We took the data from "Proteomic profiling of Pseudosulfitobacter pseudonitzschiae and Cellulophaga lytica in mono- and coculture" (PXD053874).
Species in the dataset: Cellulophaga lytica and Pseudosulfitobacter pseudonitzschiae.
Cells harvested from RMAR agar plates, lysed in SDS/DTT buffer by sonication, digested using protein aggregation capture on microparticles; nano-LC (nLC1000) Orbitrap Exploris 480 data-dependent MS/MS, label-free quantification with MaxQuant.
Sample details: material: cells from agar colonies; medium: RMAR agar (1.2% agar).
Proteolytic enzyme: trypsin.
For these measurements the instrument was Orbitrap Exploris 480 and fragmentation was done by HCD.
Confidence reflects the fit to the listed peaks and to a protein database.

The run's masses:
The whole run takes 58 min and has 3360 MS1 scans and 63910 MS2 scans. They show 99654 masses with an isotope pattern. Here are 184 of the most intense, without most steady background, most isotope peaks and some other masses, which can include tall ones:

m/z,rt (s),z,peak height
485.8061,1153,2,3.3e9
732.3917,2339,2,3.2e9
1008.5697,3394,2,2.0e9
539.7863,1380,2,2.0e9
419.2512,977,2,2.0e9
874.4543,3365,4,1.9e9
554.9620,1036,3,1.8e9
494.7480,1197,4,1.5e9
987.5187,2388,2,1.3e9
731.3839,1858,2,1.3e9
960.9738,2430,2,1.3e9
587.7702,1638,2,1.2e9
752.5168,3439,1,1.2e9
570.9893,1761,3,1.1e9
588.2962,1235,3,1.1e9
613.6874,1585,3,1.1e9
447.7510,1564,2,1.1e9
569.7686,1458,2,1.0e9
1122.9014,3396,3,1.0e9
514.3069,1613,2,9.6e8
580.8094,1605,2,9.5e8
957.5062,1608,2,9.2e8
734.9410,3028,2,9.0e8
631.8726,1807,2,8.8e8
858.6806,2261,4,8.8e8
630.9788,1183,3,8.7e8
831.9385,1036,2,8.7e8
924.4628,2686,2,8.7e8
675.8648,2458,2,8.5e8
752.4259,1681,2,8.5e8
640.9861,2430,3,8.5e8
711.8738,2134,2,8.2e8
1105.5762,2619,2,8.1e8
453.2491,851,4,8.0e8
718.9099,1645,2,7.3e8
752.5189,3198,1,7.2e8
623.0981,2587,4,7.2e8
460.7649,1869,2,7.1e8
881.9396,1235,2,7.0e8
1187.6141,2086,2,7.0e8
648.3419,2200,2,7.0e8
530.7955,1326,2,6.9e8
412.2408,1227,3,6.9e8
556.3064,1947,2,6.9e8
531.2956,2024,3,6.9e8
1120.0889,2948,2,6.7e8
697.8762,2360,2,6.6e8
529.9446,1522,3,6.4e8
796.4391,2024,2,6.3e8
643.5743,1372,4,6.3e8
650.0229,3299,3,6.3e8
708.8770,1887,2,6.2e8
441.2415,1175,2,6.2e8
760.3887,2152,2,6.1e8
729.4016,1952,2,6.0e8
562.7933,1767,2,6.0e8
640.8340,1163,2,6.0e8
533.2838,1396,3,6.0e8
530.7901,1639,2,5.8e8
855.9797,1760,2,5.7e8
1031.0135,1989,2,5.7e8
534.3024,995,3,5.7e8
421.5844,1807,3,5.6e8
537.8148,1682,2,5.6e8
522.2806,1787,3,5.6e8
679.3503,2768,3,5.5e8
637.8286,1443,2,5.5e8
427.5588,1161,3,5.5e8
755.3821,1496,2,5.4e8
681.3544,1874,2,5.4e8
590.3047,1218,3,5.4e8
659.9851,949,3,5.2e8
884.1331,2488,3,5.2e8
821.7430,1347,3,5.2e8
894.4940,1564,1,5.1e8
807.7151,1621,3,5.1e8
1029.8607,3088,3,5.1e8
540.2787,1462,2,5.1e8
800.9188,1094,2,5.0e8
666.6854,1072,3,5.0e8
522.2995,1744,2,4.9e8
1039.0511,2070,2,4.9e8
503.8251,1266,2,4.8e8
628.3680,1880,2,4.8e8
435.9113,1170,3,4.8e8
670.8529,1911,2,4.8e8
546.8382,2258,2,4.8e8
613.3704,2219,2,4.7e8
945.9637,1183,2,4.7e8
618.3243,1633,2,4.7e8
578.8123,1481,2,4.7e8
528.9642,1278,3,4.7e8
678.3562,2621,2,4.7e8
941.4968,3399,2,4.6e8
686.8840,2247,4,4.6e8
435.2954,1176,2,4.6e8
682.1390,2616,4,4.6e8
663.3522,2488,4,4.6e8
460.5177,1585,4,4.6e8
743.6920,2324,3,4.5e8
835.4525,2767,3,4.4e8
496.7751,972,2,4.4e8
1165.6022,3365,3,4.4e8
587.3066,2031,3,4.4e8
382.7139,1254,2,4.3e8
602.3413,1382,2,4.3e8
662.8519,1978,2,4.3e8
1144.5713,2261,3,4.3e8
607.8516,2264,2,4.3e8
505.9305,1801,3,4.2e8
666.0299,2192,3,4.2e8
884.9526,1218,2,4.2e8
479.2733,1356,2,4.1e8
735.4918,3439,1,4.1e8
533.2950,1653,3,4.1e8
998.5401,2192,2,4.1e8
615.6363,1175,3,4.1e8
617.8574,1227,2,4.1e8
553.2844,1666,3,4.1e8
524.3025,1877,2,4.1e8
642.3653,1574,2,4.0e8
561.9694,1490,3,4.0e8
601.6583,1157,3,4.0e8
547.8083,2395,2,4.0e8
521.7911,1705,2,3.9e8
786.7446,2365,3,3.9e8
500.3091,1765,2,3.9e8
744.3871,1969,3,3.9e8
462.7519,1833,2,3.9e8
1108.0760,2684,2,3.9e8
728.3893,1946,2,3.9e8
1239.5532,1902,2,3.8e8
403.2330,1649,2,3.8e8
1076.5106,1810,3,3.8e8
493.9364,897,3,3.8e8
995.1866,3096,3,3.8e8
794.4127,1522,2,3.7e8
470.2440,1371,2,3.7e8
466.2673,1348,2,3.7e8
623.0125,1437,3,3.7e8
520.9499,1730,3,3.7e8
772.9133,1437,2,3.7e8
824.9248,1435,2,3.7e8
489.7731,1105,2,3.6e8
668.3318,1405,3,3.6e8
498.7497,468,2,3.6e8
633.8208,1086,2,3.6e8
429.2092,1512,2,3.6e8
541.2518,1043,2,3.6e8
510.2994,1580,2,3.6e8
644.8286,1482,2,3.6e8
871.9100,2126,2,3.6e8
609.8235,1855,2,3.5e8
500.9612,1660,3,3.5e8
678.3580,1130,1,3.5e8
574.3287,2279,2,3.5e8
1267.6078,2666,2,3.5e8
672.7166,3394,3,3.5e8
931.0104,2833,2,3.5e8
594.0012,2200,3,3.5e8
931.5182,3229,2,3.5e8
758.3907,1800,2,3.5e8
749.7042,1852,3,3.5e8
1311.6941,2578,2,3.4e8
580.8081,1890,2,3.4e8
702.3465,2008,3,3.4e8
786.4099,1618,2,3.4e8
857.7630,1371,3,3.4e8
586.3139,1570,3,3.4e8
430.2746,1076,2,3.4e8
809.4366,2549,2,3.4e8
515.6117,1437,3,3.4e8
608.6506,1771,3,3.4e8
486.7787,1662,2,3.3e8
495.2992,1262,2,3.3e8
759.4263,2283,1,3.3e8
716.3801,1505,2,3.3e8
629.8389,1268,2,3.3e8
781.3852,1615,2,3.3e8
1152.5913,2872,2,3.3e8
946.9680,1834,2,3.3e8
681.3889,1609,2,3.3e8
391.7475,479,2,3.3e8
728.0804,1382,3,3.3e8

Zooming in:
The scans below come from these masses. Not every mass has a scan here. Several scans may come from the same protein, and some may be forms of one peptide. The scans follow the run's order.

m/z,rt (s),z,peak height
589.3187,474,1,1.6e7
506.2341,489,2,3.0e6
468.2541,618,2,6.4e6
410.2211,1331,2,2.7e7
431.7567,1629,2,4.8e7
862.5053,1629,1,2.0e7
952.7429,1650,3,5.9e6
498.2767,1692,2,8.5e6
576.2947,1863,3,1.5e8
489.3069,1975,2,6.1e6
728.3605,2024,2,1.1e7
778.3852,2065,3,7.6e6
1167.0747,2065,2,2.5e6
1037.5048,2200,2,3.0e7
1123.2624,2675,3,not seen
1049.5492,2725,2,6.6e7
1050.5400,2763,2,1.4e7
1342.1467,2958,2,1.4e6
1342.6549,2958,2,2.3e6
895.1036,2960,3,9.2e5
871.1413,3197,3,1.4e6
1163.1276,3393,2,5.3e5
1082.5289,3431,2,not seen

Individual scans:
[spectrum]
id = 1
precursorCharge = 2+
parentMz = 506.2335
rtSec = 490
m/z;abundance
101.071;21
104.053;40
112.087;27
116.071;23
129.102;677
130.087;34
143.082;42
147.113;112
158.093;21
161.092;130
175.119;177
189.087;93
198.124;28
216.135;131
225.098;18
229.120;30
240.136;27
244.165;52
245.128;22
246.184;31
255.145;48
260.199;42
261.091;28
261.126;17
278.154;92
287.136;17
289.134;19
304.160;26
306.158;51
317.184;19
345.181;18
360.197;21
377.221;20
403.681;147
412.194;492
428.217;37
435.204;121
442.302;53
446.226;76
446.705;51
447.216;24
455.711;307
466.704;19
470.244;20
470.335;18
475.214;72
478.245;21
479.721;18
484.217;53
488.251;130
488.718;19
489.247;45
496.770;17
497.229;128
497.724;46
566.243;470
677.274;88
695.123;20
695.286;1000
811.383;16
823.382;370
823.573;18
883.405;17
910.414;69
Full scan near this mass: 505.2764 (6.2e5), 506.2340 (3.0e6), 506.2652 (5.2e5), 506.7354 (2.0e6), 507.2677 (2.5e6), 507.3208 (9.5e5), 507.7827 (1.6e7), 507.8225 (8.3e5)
Peak assignments: M immonium 104.05 | R-NH3 immonium 112.09 | y1-NH3 158.09 | a2 161.09 | y1 175.12 | b2 189.09 | internal SK-H2O 198.12 | internal SK 216.14 | internal EM 261.09 | y2-NH3 287.14 | b5^2 289.13 | y2 304.16 | b3 317.18 | y6-NH3^2 403.68 | y6^2 412.19 | b4-H2O 428.22 | y3 435.20 | b4 446.23 | y7-H2O^2 446.71 | y7^2 455.71 | parent-H2O^2 497.23 | parent-NH3^2 497.72 | y4 566.24 | y5-H2O 677.27 | y5 695.29 | y6 823.38 | y7 910.41
Peptide call: TSKEMMER
Reliability: 99%
Protein: Aspartate--tRNA ligase (aspS, F0RAR2)

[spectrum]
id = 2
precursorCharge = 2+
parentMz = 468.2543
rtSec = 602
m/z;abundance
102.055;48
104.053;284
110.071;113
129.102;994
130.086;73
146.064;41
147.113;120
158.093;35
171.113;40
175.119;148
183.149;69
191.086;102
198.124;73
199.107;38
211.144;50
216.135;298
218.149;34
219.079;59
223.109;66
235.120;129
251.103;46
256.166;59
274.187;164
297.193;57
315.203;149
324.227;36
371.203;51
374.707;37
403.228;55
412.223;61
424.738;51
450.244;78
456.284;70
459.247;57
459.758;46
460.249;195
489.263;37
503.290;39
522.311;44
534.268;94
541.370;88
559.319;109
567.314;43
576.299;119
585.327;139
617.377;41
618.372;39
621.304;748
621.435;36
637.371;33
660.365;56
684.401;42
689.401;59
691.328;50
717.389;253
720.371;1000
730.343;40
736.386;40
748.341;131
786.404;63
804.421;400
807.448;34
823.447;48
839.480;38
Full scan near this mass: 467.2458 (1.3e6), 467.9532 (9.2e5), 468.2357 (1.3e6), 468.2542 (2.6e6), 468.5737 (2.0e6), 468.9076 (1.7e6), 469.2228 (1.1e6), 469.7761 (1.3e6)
Peak assignments: E immonium 102.06 | M immonium 104.05 | y1-NH3 158.09 | y1 175.12 | b2-H2O 198.12 | b2-NH3 199.11 | b2 216.14 | y2 274.19 | b3-H2O 297.19 | b3 315.20 | y3 403.23 | y7^2 424.74 | parent-H2O^2 459.25 | y4 534.27 | y5 621.30 | y6 720.37
Peptide call: SKVSMEVR
Reliability: 99%
Protein: Aspartate--tRNA ligase (aspS, F0RAR2)
Probable second peptide in the scan: MSGTVGVER, charge 2, m/z 468.24; its peaks: b2 219.08 | y4 460.25 | y5 559.32 | y6 660.37 | y7 717.39 | y8 804.42

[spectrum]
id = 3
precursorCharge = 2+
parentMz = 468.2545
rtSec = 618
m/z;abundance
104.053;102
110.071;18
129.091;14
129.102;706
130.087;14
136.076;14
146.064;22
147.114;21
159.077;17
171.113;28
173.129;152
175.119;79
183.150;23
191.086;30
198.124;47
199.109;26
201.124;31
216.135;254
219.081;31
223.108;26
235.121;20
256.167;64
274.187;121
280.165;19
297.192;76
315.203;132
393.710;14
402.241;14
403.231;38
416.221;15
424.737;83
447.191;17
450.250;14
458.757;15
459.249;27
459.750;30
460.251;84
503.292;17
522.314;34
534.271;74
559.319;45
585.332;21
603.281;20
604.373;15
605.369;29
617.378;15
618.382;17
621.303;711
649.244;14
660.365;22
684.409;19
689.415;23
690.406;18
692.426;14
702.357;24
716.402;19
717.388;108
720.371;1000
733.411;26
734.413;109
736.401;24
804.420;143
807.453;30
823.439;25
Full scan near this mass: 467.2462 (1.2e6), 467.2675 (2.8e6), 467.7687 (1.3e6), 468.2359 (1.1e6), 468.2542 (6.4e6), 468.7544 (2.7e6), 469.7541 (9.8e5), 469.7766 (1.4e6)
The same precursor as scan 2 and at about the same time. Shared peaks include scan 2's b3, y1, y2, y3, y4, y5, y6 and y7^2.
Peak assignments: M immonium 104.05 | y1 175.12 | b2-H2O 198.12 | b2-NH3 199.11 | b2 216.14 | y2 274.19 | b3-H2O 297.19 | b3 315.20 | y3 403.23 | y7-NH3^2 416.22 | y7^2 424.74 | internal VSME 447.19 | parent-H2O^2 459.25 | parent-H2O^2 13C 459.75 | y4 534.27 | y5 621.30 | y6-H2O 702.36 | y6 720.37
Peptide call: SKVSMEVR
Reliability: 99%
Protein: Aspartate--tRNA ligase (aspS, F0RAR2)
Probable second peptide in the scan: MSGTVGVER, charge 2, m/z 468.23; its peaks: b2 219.08 | y4 460.25 | y5 559.32 | y6 660.37 | y7 717.39 | y8 804.42

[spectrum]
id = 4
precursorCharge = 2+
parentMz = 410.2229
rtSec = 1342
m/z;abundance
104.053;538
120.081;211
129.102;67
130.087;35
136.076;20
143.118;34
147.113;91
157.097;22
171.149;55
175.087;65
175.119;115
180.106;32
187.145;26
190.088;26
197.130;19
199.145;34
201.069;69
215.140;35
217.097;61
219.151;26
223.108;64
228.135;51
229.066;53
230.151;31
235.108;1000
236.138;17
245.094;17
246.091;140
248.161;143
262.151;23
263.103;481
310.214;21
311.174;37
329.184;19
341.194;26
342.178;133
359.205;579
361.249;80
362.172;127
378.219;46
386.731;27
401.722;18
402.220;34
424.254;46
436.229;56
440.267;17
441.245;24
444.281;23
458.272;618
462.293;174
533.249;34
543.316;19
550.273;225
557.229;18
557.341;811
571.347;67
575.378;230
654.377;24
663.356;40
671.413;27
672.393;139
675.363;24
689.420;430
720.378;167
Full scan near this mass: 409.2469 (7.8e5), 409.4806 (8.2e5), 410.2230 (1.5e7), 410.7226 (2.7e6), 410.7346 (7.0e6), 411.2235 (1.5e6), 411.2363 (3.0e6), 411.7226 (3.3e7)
Peak assignments: F immonium 120.08 | internal VV-CO 171.15 | y1 175.12 | internal VP 197.13 | internal VV 199.15 | a2 235.11 | b2-H2O 245.09 | y2 262.15 | b2 263.10 | y3-H2O 341.19 | y3-NH3 342.18 | y3 359.21 | b3 362.17 | y4-H2O 440.27 | y4-NH3 441.25 | y4 458.27 | y5 557.34
Peptide call: DFVVPSR
Reliability: 99%
Protein: Aspartate--tRNA ligase (aspS, F0RAR2)

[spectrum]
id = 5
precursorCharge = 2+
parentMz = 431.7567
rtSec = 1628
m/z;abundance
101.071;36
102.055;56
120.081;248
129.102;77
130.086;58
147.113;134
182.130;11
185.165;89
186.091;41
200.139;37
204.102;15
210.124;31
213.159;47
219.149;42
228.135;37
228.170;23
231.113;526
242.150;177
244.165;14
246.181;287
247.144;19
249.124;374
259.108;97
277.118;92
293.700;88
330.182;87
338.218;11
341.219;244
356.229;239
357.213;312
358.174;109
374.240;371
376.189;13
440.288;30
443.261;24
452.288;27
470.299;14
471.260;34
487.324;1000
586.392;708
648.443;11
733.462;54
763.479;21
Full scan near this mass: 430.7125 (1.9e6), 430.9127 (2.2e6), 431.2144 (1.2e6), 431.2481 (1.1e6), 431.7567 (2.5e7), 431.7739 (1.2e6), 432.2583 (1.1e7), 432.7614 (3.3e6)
Peak assignments: Q immonium 101.07 | a1 102.06 | F immonium 120.08 | y1-H2O 129.10 | y1-NH3 130.09 | y1 147.11 | internal VI-CO 185.17 | internal QV-CO 200.14 | internal VI 213.16 | internal FV-CO 219.15 | internal QV 228.14 | y2-H2O 228.17 | internal IQ 242.15 | y4^2 244.17 | y2 246.18 | internal FV 247.14 | a2 249.12 | b2-H2O 259.11 | b2 277.12 | y5^2 293.70 | internal VIQ 341.22 | y3-H2O 356.23 | y3-NH3 357.21 | b3-H2O 358.17 | y3 374.24 | b3 376.19 | internal VIQV 440.29 | y4-NH3 470.30 | b4-H2O 471.26 | y4 487.32 | y5 586.39 | y6 733.46
Peptide call: EFVIQVK
Reliability: 99%
Protein: Aspartate--tRNA ligase (aspS, F0RAR2)

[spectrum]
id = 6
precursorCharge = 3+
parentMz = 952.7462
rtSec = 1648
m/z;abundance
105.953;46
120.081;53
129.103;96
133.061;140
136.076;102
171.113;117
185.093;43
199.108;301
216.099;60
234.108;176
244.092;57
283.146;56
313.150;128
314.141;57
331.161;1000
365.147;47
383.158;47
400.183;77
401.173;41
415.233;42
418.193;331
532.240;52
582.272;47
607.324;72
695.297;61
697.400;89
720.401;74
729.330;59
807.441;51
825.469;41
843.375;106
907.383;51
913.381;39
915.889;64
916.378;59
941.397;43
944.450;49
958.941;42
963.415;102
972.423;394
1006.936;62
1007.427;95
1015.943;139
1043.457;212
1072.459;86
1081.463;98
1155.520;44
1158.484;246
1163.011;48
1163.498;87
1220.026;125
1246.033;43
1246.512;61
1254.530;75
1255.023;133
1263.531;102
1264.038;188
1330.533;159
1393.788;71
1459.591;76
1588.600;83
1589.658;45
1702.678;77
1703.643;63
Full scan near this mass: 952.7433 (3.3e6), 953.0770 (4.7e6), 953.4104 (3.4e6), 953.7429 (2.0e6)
Peak assignments: none made
Peptide call: none found

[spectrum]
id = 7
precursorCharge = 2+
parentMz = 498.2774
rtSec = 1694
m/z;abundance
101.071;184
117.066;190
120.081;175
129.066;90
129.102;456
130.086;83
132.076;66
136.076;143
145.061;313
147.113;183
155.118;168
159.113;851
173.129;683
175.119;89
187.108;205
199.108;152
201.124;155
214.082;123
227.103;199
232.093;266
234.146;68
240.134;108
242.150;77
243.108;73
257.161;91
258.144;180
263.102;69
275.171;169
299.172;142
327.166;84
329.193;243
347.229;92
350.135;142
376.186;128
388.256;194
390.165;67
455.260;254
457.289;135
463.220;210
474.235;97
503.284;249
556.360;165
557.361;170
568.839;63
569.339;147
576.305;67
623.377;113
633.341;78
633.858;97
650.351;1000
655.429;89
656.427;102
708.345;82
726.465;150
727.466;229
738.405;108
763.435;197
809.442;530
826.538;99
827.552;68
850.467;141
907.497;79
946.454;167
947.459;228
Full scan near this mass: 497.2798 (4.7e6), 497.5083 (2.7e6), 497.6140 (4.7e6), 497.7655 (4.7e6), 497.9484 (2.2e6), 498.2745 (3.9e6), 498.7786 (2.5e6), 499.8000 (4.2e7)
Peak assignments: y1-H2O 129.10 | y1-NH3 130.09 | Y immonium 136.08 | y1 147.11 | a2 159.11 | b2 187.11 | y2 234.15 | b3-H2O 240.13 | b3 258.14 | y3 347.23 | internal ADY 350.14 | internal ADYL 463.22 | y5 623.38 | y6 738.41 | y7 809.44
Peptide call: SVADYLISK
Reliability: 99%
Protein: OmpA/MotB domain protein (Celly_2717, F0RAH1)
Probable second peptide in the scan: GAPEYFVAVVKPGR, charge 3, m/z 497.28; its peaks: b2 129.07 | y1 175.12 | y3 329.19 | y4 457.29 | y5 556.36 | y6 655.43 | y7 726.47

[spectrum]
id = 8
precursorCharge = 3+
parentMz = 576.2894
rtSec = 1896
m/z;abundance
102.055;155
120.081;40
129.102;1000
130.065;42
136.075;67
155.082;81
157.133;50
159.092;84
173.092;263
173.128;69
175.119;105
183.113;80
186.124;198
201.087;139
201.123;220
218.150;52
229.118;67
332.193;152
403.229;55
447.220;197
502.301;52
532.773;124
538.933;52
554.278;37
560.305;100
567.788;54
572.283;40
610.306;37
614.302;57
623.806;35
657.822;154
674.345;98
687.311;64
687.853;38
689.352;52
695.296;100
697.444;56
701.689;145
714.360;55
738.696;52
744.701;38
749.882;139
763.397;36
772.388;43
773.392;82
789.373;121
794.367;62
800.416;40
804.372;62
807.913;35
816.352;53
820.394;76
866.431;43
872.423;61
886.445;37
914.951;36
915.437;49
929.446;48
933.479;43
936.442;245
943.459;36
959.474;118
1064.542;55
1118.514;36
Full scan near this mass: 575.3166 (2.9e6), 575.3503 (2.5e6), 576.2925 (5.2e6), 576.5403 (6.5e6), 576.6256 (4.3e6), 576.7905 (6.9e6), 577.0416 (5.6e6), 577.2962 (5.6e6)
Peak assignments: E immonium 102.06 | F immonium 120.08 | Y immonium 136.08 | y1 175.12 | y5 695.30 | y6 794.37 | b7 820.39 | b8 933.48
Peptide call: DRYGVTQLVFDEER
Reliability: 45%
Protein: Aspartate--tRNA ligase (aspS, F0RAR2), if the peptide is right

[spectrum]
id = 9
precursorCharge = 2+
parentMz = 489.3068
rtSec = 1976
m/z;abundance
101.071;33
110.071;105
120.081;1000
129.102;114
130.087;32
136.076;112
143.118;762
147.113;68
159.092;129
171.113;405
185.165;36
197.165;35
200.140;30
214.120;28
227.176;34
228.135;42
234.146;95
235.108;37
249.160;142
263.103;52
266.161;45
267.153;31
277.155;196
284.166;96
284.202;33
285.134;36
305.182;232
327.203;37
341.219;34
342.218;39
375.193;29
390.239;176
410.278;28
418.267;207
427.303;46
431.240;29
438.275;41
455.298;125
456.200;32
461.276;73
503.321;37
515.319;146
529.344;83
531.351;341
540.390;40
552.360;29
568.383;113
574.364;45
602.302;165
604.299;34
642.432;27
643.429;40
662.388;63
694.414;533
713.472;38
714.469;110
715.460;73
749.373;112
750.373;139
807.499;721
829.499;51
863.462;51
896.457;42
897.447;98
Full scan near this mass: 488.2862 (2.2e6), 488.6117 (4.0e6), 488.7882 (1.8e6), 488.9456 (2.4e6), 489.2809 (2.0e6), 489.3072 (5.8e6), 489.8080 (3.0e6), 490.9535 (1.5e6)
Peak assignments: y1-H2O 129.10 | y1-NH3 130.09 | Y immonium 136.08 | y1 147.11 | b2 235.11 | b4 461.28 | b5 574.36
Peptide call: YALLIEKK
Reliability: 35%
Protein: Uncharacterized protein (Celly_1112, F0RFJ3), if the peptide is right
Probable second peptide in the scan: KVNLLFFGNFHK, charge 3, m/z 488.61; its peaks: y3 431.24 | b4 455.30 | b5 568.38 | y5 602.30 | y6 749.37

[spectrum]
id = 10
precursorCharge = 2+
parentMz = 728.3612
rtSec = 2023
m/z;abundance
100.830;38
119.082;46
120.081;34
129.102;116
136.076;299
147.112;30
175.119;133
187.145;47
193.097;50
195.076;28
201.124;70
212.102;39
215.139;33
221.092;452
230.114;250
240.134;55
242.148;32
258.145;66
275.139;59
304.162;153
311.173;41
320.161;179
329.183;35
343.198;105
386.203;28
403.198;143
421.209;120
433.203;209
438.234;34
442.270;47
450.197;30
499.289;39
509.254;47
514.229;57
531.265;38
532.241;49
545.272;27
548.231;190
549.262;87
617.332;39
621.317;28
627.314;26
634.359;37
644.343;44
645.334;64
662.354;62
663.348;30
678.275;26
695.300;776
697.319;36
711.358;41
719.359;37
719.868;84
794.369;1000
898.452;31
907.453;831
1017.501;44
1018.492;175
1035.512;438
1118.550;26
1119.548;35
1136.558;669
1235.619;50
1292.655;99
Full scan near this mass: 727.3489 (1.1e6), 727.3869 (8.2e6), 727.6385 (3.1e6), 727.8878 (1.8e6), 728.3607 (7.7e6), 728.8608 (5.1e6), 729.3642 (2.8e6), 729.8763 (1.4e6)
Peak assignments: F immonium 120.08 | Y immonium 136.08 | y1 175.12 | a2 193.10 | internal VT 201.12 | internal TQ-H2O 212.10 | b2 221.09 | internal TQ 230.11 | internal GVT-H2O 240.13 | internal QL 242.15 | internal GVT 258.15 | y2 304.16 | internal VTQ-H2O 311.17 | b3 320.16 | internal VTQ 329.18 | internal TQL 343.20 | internal GVTQ 386.20 | b4-H2O 403.20 | b4 421.21 | y3 433.20 | y8-H2O^2 509.25 | b5-NH3 532.24 | y4 548.23 | b5 549.26 | a6 634.36 | b6-H2O 644.34 | b6 662.35 | y5-NH3 678.28 | y5 695.30 | parent-H2O^2 719.36 | y6 794.37 | y7 907.45 | y8-H2O 1017.50 | y8-NH3 1018.49 | y8 1035.51 | y9-H2O 1118.55 | y9-H2O 13C 1119.55 | y9 1136.56 | y10 1235.62 | y11 1292.66
Peptide call: YGVTQLVFDEER
Reliability: 99%
Protein: Aspartate--tRNA ligase (aspS, F0RAR2)

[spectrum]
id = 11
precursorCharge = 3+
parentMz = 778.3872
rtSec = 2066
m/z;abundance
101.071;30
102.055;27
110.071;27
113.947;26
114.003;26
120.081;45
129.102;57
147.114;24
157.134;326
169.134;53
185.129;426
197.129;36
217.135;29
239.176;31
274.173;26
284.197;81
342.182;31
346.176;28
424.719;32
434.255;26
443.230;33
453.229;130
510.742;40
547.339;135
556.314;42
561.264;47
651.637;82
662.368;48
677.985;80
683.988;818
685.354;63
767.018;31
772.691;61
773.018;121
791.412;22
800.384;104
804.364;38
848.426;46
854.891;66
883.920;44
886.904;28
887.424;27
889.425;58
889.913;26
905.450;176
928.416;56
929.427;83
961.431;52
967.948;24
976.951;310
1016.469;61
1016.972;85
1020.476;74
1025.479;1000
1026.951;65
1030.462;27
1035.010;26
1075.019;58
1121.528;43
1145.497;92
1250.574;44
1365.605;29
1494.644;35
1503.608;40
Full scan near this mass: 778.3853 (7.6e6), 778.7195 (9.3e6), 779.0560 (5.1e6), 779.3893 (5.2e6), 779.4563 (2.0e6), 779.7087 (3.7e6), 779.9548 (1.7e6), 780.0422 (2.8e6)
Peak assignments: E immonium 102.06 | F immonium 120.08 | y1-H2O 129.10 | y1 147.11 | a2 157.13 | internal VP-CO 169.13 | b2 185.13 | internal VP 197.13 | y4^2 274.17 | b3 284.20 | internal PPF 342.18 | internal PFT 346.18 | y7^2 424.72 | y3 434.26 | internal PPFT 443.23 | y8^2 453.23 | y9^2 510.74 | y4 547.34 | internal PPFTI 556.31 | y10^2 561.26 | y5 662.37 | y18^3 683.99 | internal PPFTIE 685.35 | y6 791.41 | y14^2 804.36 | y7 848.43 | y15^2 854.89 | y8 905.45 | y16^2 928.42 | y17-H2O^2 967.95 | y17^2 976.95 | y18-H2O^2 1016.47 | y18-NH3^2 1016.97 | y9 1020.48 | y18^2 1025.48 | y19^2 1075.02 | y10 1121.53 | y11 1250.57 | y12 1365.61 | y13 1494.64
Peptide call: AIVPPFTIEDETDGGEDLRMK
Reliability: 99%
Protein: Aspartate--tRNA ligase (aspS, F0RAR2)

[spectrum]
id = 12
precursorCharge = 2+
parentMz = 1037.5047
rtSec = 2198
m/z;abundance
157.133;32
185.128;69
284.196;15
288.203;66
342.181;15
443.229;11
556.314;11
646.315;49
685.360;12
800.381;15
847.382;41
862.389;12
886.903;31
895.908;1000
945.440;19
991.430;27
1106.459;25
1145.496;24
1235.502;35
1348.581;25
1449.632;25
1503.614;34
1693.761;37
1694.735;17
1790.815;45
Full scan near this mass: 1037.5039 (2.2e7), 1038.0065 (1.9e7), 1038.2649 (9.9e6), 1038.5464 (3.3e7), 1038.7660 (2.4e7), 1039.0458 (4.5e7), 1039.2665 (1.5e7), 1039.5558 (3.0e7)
Relative to scan 11, the neutral mass is about 259.14 Da lighter. Recurring here: scan 11's b2 and b3. Shifted by that mass: scan 11's y4 to 288.20 (y2 here), y8 to 646.32 (y6 here), y10 to 862.39 (y8 here), y11 to 991.43 (y9 here), y12 to 1106.46 (y10 here).
Peak assignments: a2 157.13 | b2 185.13 | b3 284.20 | y2 288.20 | internal PPF 342.18 | internal PPFT 443.23 | internal PPFTI 556.31 | y6 646.32 | internal PPFTIE 685.36 | y15^2 847.38 | y8 862.39 | y16-H2O^2 886.90 | y16^2 895.91 | y17^2 945.44 | y9 991.43 | y10 1106.46 | y11 1235.50 | y12 1348.58 | y13 1449.63 | y15 1693.76 | y16 1790.82
Peptide call: AIVPPFTIEDETDGGEDLR
Reliability: 99%
Protein: Aspartate--tRNA ligase (aspS, F0RAR2)

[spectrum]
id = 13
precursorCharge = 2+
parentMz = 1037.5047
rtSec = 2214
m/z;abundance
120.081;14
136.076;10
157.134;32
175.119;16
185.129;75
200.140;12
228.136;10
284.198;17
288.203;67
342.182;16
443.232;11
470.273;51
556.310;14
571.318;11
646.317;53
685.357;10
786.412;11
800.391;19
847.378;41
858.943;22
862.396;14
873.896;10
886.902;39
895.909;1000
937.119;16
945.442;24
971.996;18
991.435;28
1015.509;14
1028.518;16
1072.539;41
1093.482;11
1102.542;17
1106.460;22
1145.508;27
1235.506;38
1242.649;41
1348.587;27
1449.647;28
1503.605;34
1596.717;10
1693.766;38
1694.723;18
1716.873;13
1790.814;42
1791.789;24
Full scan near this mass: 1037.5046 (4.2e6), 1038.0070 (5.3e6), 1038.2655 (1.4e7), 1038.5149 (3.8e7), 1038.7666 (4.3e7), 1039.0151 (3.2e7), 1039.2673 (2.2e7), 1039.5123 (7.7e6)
Same precursor as scan 12 and at about the same time. Recurring here: that scan's y11, y12, y13, y15, y15^2, y16, y16^2 and y17^2.
Peak assignments: F immonium 120.08 | a2 157.13 | y1 175.12 | b2 185.13 | b3 284.20 | y2 288.20 | internal PPF 342.18 | internal PPFT 443.23 | internal PPFTI 556.31 | y6 646.32 | internal PPFTIE 685.36 | y15^2 847.38 | y8 862.40 | y16-H2O^2 886.90 | y16^2 895.91 | y17^2 945.44 | y9 991.44 | y10 1106.46 | y11 1235.51 | y12 1348.59 | y13 1449.65 | y14 1596.72 | y15 1693.77 | y16 1790.81
Peptide call: AIVPPFTIEDETDGGEDLR
Reliability: 99%
Protein: Aspartate--tRNA ligase (aspS, F0RAR2)

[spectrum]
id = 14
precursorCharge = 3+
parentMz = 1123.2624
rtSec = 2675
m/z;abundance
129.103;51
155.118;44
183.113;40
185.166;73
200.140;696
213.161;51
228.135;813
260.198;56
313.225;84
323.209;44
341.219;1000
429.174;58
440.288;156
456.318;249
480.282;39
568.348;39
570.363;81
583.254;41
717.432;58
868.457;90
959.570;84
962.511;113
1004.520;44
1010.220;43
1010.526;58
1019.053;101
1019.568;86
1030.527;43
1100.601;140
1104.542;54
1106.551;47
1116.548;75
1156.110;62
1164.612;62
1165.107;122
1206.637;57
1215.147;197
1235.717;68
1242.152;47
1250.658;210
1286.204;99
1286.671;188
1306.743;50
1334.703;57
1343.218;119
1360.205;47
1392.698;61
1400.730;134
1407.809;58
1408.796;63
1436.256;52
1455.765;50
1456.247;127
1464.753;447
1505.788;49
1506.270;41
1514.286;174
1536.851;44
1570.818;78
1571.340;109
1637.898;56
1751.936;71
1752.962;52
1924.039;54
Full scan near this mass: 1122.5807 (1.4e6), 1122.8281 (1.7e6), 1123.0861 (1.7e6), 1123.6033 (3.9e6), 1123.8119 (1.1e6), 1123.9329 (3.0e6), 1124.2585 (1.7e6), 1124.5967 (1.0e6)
Peak assignments: y1-H2O 129.10 | internal LV-CO 185.17 | a2 200.14 | internal LV 213.16 | b2 228.14 | y2 260.20 | a3 313.23 | b3-H2O 323.21 | b3 341.22 | b4 440.29 | y4 456.32 | y8^2 480.28 | b6 568.35 | y5 570.36 | y6 717.43 | b9 868.46 | y8 959.57 | y17^2 962.51 | y18-NH3^2 1010.53 | y18^2 1019.05 | y19^2 1100.60 | y20-NH3^2 1156.11 | y20^2 1164.61 | y20^2 13C 1165.11 | y21-NH3^2 1206.64 | y21^2 1215.15 | y10 1235.72 | y22-NH3^2 1242.15 | y22^2 1250.66 | y11 1306.74 | y24-NH3^2 1334.70 | y24^2 1343.22 | y25^2 1400.73 | y12 1407.81 | y26^2 1436.26 | y27-NH3^2 1456.25 | y27^2 1464.75 | y28-NH3^2 1505.79 | y28^2 1514.29 | y13 1536.85 | y29^2 1570.82 | y14 1637.90 | y15 1751.94 | y17 1924.04
Peptide call: NILVGADNAATQYLTANTETALYNKFNPVIK
Reliability: 99%
Protein: DUF4197 domain-containing protein (Celly_0384, F0RI93)

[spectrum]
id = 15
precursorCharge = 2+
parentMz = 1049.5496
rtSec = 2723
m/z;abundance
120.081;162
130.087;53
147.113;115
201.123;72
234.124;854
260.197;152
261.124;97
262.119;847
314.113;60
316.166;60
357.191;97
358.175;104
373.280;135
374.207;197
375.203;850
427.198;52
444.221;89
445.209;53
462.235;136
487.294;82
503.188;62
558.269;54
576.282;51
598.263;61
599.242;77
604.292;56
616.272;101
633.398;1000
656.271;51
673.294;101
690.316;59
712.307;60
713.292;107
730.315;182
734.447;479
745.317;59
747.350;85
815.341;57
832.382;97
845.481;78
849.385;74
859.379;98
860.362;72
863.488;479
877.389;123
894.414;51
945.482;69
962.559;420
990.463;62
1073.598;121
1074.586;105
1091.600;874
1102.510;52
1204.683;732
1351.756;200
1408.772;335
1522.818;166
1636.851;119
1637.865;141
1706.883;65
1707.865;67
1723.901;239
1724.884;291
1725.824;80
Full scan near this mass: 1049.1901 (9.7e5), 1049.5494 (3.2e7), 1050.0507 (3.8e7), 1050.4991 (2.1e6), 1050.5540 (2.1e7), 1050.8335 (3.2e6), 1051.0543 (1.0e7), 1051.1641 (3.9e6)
Peak assignments: F immonium 120.08 | y1-NH3 130.09 | y1 147.11 | internal LS 201.12 | a2 234.12 | y2 260.20 | internal PY 261.12 | b2 262.12 | b3-H2O 357.19 | b3-NH3 358.18 | y3 373.28 | internal PYL 374.21 | b3 375.20 | b4-H2O 444.22 | b4-NH3 445.21 | b4 462.24 | internal PYLI 487.29 | b5-H2O 558.27 | b5 576.28 | y5 633.40 | b6-NH3 673.29 | b6 690.32 | b7-NH3 730.32 | y6 734.45 | b7 747.35 | y7-H2O 845.48 | y7 863.49 | b8-NH3 877.39 | b8 894.41 | y8 962.56 | b9-NH3 990.46 | y9-H2O 1073.60 | y9-NH3 1074.59 | y9 1091.60 | y10 1204.68 | y11 1351.76 | y12 1408.77 | y13 1522.82 | y14 1636.85 | y14 13C 1637.87 | y15-NH3 1706.88 | y15 1723.90 | b15 1725.82
Peptide call: NFLSNNGFIEVETPYLIK
Reliability: 99%
Protein: Aspartate--tRNA ligase (aspS, F0RAR2)

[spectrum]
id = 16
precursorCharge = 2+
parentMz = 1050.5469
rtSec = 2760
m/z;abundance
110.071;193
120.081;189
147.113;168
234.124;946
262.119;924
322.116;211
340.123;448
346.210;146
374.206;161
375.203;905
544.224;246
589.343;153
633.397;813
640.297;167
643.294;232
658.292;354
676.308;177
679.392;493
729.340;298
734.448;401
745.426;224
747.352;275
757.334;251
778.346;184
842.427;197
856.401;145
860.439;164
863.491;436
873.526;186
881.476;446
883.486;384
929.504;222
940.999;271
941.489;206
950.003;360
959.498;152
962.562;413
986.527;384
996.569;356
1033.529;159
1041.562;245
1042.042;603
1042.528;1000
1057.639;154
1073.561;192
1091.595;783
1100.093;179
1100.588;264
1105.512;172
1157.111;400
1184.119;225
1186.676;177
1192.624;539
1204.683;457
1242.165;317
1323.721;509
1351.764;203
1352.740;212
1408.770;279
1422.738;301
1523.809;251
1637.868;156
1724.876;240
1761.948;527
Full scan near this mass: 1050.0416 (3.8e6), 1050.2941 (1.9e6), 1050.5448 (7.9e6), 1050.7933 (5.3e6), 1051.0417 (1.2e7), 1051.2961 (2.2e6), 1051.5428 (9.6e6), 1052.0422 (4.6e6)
Peak assignments: F immonium 120.08 | y1 147.11 | a2 234.12 | b2 262.12 | internal PYL 374.21 | b3 375.20 | y5 633.40 | y6 734.45 | y7 863.49 | y8 962.56 | y9 1091.60 | y10-H2O 1186.68 | y10 1204.68 | y11 1351.76 | y12 1408.77 | y13 1523.81 | y14 1637.87 | y15 1724.88
Peptide call: NFLSNN[+0.9840]GFIEVETPYLIK with an M+1 precursor
Reliability: 85%
Protein: Aspartate--tRNA ligase (aspS, F0RAR2)

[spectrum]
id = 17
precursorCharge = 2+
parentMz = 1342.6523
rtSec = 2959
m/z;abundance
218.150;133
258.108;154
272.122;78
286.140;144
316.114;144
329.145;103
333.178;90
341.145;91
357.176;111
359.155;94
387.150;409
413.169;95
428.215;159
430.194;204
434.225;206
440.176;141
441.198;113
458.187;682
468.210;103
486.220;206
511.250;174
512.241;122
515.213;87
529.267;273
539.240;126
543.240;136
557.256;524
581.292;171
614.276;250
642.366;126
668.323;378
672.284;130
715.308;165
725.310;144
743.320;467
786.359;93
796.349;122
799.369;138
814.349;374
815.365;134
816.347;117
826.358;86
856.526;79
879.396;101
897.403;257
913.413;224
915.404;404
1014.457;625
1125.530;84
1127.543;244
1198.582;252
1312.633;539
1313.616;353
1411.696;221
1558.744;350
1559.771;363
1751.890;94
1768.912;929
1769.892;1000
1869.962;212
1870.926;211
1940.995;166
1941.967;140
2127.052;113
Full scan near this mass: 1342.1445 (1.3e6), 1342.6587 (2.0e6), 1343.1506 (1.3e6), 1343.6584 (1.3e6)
Peak assignments: y2 218.15 | internal GEA 258.11 | b3 272.12 | internal DAV 286.14 | internal AED 316.11 | y3 333.18 | internal AVGE 357.18 | a4 359.16 | b4 387.15 | a5 430.19 | y4 434.23 | b5-H2O 440.18 | b5 458.19 | b6-H2O 539.24 | b6 557.26 | y5 581.29 | b7 614.28 | internal PIFVNA 642.37 | y6 668.32 | b8-H2O 725.31 | b8 743.32 | a9 786.36 | b9-H2O 796.35 | y7 799.37 | b9 814.35 | b10-H2O 897.40 | y8 913.41 | b10 915.40 | y9 1014.46 | b12 1125.53 | y10 1127.54 | y11 1198.58 | y12 1312.63 | y13 1411.70 | y14 1558.74 | y16-NH3 1751.89 | y16 1768.91 | y17 1869.96 | y18 1941.00 | y20 2127.05
Peptide call: AAEDAVGEATPIFVNAITNMSFTDAK with an M+1 precursor
Reliability: 99%
Protein: DUF4197 domain-containing protein (Celly_0384, F0RI93)

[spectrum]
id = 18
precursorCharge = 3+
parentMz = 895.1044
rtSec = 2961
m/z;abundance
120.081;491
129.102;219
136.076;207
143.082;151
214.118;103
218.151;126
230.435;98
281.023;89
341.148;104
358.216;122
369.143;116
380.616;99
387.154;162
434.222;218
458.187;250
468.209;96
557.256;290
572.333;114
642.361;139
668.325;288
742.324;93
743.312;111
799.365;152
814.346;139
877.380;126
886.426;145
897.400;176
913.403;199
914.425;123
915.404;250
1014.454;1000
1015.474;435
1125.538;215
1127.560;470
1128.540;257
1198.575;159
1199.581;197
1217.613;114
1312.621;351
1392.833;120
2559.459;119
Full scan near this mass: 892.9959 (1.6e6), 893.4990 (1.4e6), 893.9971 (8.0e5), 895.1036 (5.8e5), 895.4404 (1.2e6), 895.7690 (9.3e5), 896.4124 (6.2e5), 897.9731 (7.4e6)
Peak assignments: F immonium 120.08 | y1-H2O 129.10 | b2 143.08 | internal VN 214.12 | y2 218.15 | b4-H2O 369.14 | b4 387.15 | y4 434.22 | b5 458.19 | b6 557.26 | internal PIFVNA 642.36 | y6 668.33 | b8 743.31 | y7 799.37 | b9 814.35 | b10-H2O 897.40 | y8 913.40 | b10 915.40 | y9 1014.45 | b12 1125.54 | y11 1198.58 | y11 13C 1199.58 | y12 1312.62
Peptide call: AAEDAVGEATPIFVNAITNMSFTDAK
Reliability: 99%
Protein: DUF4197 domain-containing protein (Celly_0384, F0RI93)

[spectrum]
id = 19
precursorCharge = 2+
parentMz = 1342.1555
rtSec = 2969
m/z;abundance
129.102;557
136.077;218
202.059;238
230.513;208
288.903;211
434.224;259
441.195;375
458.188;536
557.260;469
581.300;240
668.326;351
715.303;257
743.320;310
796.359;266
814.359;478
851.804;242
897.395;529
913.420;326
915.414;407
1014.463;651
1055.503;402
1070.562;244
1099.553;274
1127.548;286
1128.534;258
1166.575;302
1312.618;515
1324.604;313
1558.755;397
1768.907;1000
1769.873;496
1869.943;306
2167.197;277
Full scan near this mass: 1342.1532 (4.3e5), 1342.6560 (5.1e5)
Same neutral mass as scan 18, in a different charge state and at about the same time. Shared peaks include scan 18's b8, b9, b10, y4, y6, y8, y9 and y12.
Peak assignments: y1-H2O 129.10 | y4 434.22 | b5 458.19 | b6 557.26 | y5 581.30 | y6 668.33 | b8 743.32 | b9-H2O 796.36 | b9 814.36 | b10-H2O 897.40 | y8 913.42 | b10 915.41 | y9 1014.46 | y20-NH3^2 1055.50 | y10 1127.55 | y12 1312.62 | y14 1558.76 | y16 1768.91 | y17 1869.94
Peptide call: AAEDAVGEATPIFVNAITNMSFTDAK
Reliability: 99%
Protein: DUF4197 domain-containing protein (Celly_0384, F0RI93)

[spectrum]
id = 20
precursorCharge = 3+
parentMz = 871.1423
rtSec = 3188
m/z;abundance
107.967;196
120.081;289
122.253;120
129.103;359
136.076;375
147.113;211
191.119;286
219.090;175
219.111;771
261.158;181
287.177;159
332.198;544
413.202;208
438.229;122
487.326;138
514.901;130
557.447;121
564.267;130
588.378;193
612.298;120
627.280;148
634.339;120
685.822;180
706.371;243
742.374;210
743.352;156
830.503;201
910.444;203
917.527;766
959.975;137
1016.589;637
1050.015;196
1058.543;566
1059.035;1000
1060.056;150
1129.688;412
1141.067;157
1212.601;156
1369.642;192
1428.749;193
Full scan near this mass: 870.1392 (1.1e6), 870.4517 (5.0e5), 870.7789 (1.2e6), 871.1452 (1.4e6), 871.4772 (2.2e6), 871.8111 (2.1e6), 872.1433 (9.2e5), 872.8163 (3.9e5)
Peak assignments: y1-H2O 129.10 | y1 147.11 | y2 261.16 | y4 487.33 | b11^2 564.27 | y5 588.38 | b6 612.30 | b7 743.35 | y7 830.50 | y8 917.53 | y9 1016.59 | y10 1129.69 | b13 1369.64
Peptide call: ASKNPNMPTGEIEILVSELTILNK
Reliability: 99%
Protein: Aspartate--tRNA ligase (aspS, F0RAR2)

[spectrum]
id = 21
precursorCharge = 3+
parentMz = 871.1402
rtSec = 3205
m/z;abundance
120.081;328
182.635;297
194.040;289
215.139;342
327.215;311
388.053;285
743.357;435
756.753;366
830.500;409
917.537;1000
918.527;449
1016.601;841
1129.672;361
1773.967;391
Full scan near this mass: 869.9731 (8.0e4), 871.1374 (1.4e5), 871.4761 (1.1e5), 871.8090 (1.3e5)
The same precursor as scan 20 and at about the same time. Recurring here: that scan's b7, y7, y8, y9 and y10.
Peak assignments: internal LT 215.14 | b7 743.36 | y7 830.50 | y8 917.54 | y9 1016.60 | y10 1129.67
Peptide call: ASKNPNMPTGEIEILVSELTILNK
Reliability: 60%
Protein: Aspartate--tRNA ligase (aspS, F0RAR2), if the peptide is right

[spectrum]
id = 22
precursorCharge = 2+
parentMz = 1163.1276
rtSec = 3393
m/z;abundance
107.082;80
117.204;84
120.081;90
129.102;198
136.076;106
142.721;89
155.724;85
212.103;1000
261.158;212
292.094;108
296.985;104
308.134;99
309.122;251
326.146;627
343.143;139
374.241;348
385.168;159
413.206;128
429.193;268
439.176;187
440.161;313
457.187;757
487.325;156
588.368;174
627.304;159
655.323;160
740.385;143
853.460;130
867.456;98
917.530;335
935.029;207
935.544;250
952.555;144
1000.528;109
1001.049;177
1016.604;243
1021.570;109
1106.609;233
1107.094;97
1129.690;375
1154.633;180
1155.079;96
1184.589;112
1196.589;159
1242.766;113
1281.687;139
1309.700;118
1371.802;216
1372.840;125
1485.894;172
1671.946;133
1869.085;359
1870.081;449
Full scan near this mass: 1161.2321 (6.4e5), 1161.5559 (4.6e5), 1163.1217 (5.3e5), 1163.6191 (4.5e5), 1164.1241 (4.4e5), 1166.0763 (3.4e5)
Compared with scan 20, the neutral mass is about 286.16 Da lighter. Recurring here: that scan's y2, y4, y5, y8, y9 and y10. Moved by the same mass: scan 20's b7 to 457.19 (b4 here).
Peak assignments: y1-H2O 129.10 | b2 212.10 | y2 261.16 | b3-H2O 308.13 | b3-NH3 309.12 | b3 326.15 | internal PNM 343.14 | y3 374.24 | a4 429.19 | b4-H2O 439.18 | b4-NH3 440.16 | b4 457.19 | y4 487.33 | y5 588.37 | y8 917.53 | y17^2 935.03 | y9 1016.60 | y10 1129.69 | y11 1242.77 | y12 1371.80 | y17 1869.09 | y17 13C 1870.08
Peptide call: NPNMPTGEIEILVSELTILNK
Reliability: 99%
Protein: Aspartate--tRNA ligase (aspS, F0RAR2)

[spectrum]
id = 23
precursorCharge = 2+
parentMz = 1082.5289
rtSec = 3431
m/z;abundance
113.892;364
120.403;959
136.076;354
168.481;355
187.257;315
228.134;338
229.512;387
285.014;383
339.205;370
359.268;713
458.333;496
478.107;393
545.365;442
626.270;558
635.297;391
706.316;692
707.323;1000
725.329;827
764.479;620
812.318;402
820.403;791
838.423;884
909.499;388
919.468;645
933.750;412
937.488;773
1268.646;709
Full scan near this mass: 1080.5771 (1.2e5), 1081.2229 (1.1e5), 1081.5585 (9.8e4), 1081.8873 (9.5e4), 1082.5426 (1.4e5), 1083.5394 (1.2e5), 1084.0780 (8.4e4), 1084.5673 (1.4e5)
Peak assignments: none made
Peptide call: unidentified

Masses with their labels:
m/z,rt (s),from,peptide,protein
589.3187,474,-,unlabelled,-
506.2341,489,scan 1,TSKEMMER,aspS
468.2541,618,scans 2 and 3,SKVSMEVR,aspS
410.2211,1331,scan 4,DFVVPSR,aspS
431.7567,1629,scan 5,EFVIQVK,aspS
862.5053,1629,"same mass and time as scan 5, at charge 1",EFVIQVK,aspS
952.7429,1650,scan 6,unlabelled,-
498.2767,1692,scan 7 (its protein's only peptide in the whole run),SVADYLISK,OmpA/MotB domain protein (F0RAH1) (rests on one peptide)
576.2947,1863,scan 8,DRYGVTQLVFDEER (only a guess),"aspS, if the peptide is right"
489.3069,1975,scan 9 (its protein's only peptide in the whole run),YALLIEKK (only a guess),"Uncharacterized protein (F0RFJ3), if the peptide is right (rests on one peptide)"
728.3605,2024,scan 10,YGVTQLVFDEER,aspS
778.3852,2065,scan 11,AIVPPFTIEDETDGGEDLRMK,aspS
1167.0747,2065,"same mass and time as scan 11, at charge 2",AIVPPFTIEDETDGGEDLRMK,aspS
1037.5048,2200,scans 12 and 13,AIVPPFTIEDETDGGEDLR,aspS
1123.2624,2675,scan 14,NILVGADNAATQYLTANTETALYNKFNPVIK,DUF4197 domain-containing protein (F0RI93)
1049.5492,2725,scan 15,NFLSNNGFIEVETPYLIK,aspS
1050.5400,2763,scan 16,NFLSNN[+0.9840]GFIEVETPYLIK with an M+1 precursor,aspS
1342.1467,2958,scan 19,AAEDAVGEATPIFVNAITNMSFTDAK,DUF4197 domain-containing protein (F0RI93)
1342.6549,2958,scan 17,AAEDAVGEATPIFVNAITNMSFTDAK with an M+1 precursor,DUF4197 domain-containing protein (F0RI93)
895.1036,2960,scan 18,AAEDAVGEATPIFVNAITNMSFTDAK,DUF4197 domain-containing protein (F0RI93)
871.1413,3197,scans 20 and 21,ASKNPNMPTGEIEILVSELTILNK,aspS
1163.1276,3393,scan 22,NPNMPTGEIEILVSELTILNK,aspS
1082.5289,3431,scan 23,unlabelled,-

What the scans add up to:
- Scans 1, 2, 3, 4, 5, 10, 11, 12, 13, 15, 16, 20 and 22: 10 peptides of Aspartate--tRNA ligase (aspS, F0RAR2). These scans cover residues 43-62, 69-75, 82-126, 145-170 and 178-184 of its 584 residues. Scans 8 and 21 may belong here too.
- Scans 14, 17, 18 and 19: 2 peptides of DUF4197 domain-containing protein (Celly_0384, F0RI93). These scans cover residues 103-159 of its 234 residues.